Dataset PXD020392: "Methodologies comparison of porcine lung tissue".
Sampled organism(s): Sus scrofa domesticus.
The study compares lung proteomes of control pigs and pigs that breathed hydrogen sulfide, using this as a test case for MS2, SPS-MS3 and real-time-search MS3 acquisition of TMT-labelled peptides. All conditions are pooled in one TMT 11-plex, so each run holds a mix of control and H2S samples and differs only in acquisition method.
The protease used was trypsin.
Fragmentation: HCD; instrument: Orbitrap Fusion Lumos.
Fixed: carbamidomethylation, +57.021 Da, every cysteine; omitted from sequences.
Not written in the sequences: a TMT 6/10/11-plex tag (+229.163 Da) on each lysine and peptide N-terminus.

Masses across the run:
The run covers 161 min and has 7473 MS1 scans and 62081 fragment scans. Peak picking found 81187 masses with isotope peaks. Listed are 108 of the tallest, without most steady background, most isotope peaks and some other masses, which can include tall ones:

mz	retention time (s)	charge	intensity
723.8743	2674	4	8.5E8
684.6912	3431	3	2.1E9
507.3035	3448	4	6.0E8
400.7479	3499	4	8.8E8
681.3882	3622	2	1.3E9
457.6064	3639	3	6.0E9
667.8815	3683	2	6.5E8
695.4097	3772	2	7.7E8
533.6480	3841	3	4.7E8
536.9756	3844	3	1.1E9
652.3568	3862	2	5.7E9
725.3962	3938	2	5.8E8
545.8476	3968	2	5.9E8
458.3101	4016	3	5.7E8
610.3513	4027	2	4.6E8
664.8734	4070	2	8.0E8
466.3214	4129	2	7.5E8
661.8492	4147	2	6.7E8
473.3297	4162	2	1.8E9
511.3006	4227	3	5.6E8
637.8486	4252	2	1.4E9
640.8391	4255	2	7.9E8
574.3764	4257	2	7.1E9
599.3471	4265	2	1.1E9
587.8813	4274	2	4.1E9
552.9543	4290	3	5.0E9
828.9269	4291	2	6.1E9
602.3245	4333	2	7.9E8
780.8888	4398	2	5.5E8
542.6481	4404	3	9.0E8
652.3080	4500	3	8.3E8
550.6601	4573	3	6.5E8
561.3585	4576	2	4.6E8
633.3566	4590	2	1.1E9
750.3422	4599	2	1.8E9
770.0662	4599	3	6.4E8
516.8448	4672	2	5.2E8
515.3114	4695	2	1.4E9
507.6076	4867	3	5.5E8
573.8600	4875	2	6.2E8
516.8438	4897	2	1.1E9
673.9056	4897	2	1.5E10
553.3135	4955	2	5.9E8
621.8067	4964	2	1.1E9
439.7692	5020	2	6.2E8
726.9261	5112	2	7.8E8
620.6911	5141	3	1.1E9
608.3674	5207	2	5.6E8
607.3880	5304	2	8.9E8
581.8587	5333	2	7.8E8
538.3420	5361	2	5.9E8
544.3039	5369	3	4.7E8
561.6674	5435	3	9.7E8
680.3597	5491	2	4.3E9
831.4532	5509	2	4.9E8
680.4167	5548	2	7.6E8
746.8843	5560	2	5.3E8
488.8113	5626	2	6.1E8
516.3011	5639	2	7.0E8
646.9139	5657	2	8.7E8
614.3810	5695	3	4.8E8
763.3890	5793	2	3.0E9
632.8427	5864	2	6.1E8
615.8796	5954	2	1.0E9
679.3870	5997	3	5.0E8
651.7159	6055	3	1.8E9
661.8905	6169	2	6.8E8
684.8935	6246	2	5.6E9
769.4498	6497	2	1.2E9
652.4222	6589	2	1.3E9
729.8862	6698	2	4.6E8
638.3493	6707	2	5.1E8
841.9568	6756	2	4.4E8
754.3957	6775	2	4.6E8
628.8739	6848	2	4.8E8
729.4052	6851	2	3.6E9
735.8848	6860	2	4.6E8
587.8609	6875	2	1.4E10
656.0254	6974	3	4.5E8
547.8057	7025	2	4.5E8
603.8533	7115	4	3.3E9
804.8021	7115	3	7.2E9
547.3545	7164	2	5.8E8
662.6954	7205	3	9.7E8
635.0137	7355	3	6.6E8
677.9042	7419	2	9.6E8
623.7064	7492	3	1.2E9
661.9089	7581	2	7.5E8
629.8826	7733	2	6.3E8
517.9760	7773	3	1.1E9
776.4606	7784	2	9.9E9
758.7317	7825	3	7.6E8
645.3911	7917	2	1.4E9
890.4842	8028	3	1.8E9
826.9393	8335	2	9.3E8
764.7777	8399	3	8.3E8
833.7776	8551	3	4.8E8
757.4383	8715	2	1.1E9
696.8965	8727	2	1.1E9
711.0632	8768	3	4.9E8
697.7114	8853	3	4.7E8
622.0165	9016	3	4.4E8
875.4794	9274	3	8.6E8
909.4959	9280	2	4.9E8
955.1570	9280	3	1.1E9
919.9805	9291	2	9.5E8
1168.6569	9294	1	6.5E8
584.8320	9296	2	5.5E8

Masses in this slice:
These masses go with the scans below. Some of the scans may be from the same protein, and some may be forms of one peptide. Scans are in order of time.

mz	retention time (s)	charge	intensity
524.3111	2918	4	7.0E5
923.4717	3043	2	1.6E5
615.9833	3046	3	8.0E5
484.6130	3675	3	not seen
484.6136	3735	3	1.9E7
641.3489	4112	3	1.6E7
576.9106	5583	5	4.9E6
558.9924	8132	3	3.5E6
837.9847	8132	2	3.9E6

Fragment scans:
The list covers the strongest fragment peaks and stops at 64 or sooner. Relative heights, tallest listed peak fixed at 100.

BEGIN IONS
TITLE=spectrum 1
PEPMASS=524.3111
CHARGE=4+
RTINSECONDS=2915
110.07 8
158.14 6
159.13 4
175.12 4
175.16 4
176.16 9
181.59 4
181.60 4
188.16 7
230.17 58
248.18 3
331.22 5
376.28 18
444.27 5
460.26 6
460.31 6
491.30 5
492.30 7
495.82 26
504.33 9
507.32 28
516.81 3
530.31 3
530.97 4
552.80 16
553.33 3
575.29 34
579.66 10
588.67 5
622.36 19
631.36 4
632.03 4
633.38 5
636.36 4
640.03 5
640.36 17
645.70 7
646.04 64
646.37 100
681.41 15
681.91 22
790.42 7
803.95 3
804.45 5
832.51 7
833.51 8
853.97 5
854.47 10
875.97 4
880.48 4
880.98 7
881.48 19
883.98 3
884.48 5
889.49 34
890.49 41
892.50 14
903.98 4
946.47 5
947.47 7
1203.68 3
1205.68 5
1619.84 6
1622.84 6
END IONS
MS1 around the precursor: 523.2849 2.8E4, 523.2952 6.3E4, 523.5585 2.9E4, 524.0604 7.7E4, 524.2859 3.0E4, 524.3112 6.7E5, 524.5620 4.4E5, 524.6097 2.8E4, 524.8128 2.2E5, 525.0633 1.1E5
Labelled peaks:
ion	m/z
y1	376.28
y2	504.33
y3	633.38
y4^2	495.82
y5^2	553.33
y7^3	507.32
y9^3	588.67
b1	331.22
b2	460.26
b3	575.29
b6^2	552.80
b8^3	530.97
int N[+0.9840]GK	530.31
tag ion	230.17
Proposed sequence: TEN[+0.9840]GKDKEQK, probability 0.99

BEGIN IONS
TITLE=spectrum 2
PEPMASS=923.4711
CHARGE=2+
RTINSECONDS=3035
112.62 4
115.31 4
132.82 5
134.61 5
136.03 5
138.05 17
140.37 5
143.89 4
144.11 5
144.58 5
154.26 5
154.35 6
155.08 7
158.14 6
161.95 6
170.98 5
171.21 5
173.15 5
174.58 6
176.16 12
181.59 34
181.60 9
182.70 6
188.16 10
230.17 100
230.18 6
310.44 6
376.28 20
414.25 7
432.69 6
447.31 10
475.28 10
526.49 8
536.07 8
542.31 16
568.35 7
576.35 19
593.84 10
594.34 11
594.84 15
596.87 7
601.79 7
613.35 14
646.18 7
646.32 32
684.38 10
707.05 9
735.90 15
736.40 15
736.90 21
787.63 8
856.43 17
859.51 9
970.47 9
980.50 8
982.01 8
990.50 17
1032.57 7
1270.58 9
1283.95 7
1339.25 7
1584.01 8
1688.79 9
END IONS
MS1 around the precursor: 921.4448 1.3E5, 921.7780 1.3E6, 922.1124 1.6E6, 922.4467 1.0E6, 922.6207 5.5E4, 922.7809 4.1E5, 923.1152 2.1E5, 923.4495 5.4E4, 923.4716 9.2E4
Labelled peaks:
ion	m/z
y1	376.28
y2	447.31
y3	576.35
y7	990.50
b2	414.25
b3	542.31
b4	613.35
b5	684.38
b7	856.43
b8	970.47
b11	1270.58
tag ion	230.17
Proposed sequence: PSQAAGDNQGDEAK, probability 0.99

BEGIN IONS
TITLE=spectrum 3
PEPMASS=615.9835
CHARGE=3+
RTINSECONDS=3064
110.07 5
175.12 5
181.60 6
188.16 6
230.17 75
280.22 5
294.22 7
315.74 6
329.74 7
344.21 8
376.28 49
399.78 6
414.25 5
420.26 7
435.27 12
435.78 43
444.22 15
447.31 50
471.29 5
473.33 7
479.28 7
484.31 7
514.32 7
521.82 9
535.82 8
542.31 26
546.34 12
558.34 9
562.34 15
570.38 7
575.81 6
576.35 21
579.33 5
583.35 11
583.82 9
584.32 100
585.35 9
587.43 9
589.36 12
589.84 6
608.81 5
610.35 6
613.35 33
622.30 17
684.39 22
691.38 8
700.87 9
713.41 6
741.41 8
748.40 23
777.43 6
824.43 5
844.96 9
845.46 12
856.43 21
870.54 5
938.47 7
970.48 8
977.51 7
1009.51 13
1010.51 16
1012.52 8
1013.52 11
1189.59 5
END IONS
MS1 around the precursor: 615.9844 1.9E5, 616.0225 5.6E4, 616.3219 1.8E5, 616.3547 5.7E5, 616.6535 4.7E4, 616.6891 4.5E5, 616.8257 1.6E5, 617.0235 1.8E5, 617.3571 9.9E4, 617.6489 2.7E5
The same neutral mass as scan 2, at another charge and at about the same time. Shared peaks include that scan's b3, b4, b5, b7, b8, y1, y2 and y3.
Labelled peaks:
ion	m/z
y1	376.28
y2	447.31
y3	576.35
y4	691.38
y5	748.40
b2	414.25
b3	542.31
b4	613.35
b5	684.39
b6	741.41
b7	856.43
b8	970.48
y3-H2O	558.34
a3	514.32
a4	585.35
a6	713.41
tag ion	230.17
Proposed sequence: PSQAAGDNQGDEAK, probability 0.99

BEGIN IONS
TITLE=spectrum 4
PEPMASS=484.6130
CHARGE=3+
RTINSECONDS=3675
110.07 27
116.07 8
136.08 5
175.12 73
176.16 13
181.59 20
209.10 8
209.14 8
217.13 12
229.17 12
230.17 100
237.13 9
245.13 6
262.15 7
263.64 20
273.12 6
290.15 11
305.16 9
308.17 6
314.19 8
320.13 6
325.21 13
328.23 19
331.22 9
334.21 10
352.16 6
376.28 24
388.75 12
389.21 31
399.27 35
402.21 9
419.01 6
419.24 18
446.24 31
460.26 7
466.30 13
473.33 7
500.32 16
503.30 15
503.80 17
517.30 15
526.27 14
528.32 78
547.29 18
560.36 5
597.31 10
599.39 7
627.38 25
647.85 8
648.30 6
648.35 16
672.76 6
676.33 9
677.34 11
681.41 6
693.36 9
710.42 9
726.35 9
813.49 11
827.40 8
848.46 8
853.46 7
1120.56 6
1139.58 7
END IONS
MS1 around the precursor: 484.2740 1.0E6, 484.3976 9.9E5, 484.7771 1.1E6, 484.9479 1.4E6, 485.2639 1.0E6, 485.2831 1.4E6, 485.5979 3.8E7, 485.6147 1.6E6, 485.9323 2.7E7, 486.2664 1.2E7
Labelled peaks:
ion	m/z
y1	175.12
y3	419.24
y4^2	388.75
y6^2	503.80
b1	331.22
b2	446.24
b3	547.29
b4	676.33
b5^2	517.30
y2-NH3	305.16
y3-NH3	402.21
tag ion	230.17
Proposed sequence: TDTEKPFR, probability 0.99
Likely co-fragmented peptide: VAEVTEAHVDR, 3+, precursor 485.60. Ions: y2 290.15, y3 389.21, y4 526.27, y5 597.31, y6 726.35, y7 827.40

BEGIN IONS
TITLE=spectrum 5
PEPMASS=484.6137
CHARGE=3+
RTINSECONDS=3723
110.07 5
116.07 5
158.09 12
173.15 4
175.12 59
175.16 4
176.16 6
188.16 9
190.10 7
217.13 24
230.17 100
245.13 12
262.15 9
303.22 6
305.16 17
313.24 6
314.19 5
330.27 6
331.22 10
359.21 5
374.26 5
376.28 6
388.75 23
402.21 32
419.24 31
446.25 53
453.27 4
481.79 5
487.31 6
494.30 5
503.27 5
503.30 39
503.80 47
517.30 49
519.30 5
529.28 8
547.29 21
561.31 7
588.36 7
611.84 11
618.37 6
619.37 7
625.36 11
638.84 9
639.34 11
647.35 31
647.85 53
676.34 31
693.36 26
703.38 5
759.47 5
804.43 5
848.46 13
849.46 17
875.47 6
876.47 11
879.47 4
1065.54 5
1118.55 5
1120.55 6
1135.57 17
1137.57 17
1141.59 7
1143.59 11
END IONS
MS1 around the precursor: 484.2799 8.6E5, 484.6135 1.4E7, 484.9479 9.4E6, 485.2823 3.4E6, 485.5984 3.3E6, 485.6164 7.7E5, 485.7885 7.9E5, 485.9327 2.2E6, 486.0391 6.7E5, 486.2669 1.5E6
The same precursor as scan 4. Recurring here: scan 4's b2, b3, b4, b5^2, y1, y3, y4^2 and y6^2.
Labelled peaks:
ion	m/z
y1	175.12
y3	419.24
y4^2	388.75
y5^2	453.27
y6^2	503.80
y7^2	561.31
b1	331.22
b2	446.25
b3	547.29
b4	676.34
b5^2	517.30
y1-NH3	158.09
y2-NH3	305.16
y3-NH3	402.21
y4-NH3	759.47
b3-H2O	529.28
a1	303.22
a3	519.30
int PF-CO	217.13
int PF	245.13
int EK	487.31
int TEK	588.36
int DTEK	703.38
tag ion	230.17
Proposed sequence: TDTEKPFR, probability 0.99

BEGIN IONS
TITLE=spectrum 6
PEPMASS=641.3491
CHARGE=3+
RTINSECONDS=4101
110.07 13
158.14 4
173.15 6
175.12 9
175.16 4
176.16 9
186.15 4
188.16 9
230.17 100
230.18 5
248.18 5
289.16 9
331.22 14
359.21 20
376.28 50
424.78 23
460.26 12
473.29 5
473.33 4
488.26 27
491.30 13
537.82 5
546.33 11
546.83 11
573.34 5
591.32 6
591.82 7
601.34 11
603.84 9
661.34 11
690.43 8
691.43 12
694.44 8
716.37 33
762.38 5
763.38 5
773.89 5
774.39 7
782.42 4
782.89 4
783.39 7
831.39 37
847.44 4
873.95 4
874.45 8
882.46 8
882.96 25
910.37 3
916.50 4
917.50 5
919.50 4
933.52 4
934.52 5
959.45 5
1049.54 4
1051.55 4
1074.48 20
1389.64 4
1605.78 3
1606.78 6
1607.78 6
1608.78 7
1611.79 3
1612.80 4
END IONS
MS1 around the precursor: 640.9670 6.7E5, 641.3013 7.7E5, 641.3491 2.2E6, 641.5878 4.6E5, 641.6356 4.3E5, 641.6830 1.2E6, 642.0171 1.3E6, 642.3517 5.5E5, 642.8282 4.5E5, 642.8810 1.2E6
Labelled peaks:
ion	m/z
y1	376.28
y2	491.30
y3^2	424.78
y5^2	546.33
y6^2	603.84
y9^2	782.42
b1	359.21
b2	488.26
b3	601.34
b4	716.37
b5	831.39
b6	959.45
b7	1074.48
b9^2	773.89
y2-H2O	473.29
y5-NH3^2	537.82
a1	331.22
a2	460.26
a3	573.34
tag ion	230.17
y5^2 isotope	546.83
b9^2 isotope	774.39
Proposed sequence: EELDDQDKDK, probability 0.99

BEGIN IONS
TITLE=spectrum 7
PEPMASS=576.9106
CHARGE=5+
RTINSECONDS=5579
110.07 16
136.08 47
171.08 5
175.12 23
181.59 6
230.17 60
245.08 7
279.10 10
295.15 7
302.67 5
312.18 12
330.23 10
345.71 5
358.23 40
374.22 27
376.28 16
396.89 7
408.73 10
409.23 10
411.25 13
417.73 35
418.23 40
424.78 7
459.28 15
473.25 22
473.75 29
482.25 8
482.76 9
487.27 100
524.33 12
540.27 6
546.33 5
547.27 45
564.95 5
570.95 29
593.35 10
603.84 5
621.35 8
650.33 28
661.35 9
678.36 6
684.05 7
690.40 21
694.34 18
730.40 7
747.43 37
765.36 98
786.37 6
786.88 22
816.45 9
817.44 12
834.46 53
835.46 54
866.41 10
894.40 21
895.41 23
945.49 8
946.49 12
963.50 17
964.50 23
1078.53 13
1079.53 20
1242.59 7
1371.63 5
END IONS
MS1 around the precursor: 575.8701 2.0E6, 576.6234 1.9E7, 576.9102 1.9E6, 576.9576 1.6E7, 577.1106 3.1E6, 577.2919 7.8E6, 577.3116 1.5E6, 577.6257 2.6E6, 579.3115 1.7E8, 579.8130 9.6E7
Against scan 6, this peptide measures about 958.49 Da heavier. Shared peaks include scan 6's y1, y3^2, y5^2 and y6^2.
Labelled peaks:
ion	m/z
y1	376.28
y3^2	424.78
y5^2	546.33
y6^2	603.84
y7^2	661.35
y11^3	684.05
b3	547.27
b4	694.34
b6^3	396.89
H immonium	110.07
tag ion	230.17
Proposed sequence: MADFHKEELDDQDKDK, probability 0.90

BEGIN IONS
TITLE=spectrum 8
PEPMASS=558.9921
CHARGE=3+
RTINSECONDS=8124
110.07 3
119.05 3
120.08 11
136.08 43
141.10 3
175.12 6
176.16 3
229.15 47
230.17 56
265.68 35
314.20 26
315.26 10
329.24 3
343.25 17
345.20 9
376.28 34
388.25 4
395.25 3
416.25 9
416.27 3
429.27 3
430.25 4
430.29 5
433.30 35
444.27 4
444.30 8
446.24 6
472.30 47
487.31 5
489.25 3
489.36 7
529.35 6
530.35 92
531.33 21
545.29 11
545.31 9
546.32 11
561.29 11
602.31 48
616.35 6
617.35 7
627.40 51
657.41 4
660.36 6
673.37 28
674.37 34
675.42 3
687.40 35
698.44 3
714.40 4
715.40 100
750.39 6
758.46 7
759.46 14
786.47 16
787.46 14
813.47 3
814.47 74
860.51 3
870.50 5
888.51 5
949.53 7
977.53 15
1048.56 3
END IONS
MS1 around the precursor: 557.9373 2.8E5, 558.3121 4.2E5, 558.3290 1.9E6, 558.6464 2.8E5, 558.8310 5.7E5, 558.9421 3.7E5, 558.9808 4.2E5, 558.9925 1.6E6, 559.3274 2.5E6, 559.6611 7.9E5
Labelled peaks:
ion	m/z
y1	376.28
y2	433.30
y3	530.35
y3^2	265.68
y4	627.40
y4^2	314.20
y5	698.44
b1	416.25
b2	545.29
b3	602.31
b4	715.40
b5	814.47
b6	977.53
b7	1048.56
y2-NH3	416.27
a1	388.25
a4	687.40
a5	786.47
a6	949.53
Y immonium	136.08
tag ion	230.17
Proposed sequence: WEGLVYAPPGK, probability 0.99

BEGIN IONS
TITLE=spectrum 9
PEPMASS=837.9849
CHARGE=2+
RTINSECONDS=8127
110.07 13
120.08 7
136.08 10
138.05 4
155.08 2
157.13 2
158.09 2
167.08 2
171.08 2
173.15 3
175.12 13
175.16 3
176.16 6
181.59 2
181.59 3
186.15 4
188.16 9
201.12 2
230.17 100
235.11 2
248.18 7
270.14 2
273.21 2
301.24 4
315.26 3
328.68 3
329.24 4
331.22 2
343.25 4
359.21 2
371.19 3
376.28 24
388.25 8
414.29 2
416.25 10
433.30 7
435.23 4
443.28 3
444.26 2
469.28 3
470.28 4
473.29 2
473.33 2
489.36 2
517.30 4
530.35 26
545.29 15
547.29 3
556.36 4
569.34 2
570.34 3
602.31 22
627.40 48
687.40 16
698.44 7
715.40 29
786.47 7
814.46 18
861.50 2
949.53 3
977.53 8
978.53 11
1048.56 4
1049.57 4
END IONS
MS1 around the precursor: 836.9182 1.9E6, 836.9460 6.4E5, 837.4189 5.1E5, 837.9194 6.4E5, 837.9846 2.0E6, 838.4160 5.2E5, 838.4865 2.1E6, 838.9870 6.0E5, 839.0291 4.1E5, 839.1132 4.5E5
Same neutral mass as scan 8, in a different charge state and at about the same time. Shared peaks include scan 8's b5, b6, b7, y1, y2, y3, y4 and y5.
Labelled peaks:
ion	m/z
y1	376.28
y2	433.30
y3	530.35
y4	627.40
y5	698.44
y6	861.50
b1	416.25
b2	545.29
b3	602.31
b4	715.40
b5	814.46
b6	977.53
b7	1048.56
a1	388.25
a2	517.30
a4	687.40
a5	786.47
a6	949.53
int PG	155.08
int YA	235.11
Y immonium	136.08
tag ion	230.17
b7 isotope	1049.57
Proposed sequence: WEGLVYAPPGK, probability 0.99

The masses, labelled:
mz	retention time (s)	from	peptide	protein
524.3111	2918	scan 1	TEN[+0.9840]GKDKEQK	THRAP3
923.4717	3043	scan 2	PSQAAGDNQGDEAK	THRAP3
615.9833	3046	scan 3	PSQAAGDNQGDEAK	THRAP3
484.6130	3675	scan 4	TDTEKPFR	THRAP3
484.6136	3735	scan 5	TDTEKPFR	THRAP3
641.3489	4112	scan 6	EELDDQDKDK	THRAP3
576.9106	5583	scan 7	MADFHKEELDDQDKDK	THRAP3
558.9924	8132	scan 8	WEGLVYAPPGK	THRAP3
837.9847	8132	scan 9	WEGLVYAPPGK	THRAP3

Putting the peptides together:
- Scans 1, 2, 3, 4, 5, 6, 7, 8 and 9: 6 peptides of Thyroid hormone receptor-associated protein 3 (THRAP3, A0A4X1VYM7). These scans cover residues 189-202, 355-364, 398-405, 423-438 and 473-483 of its 958 residues.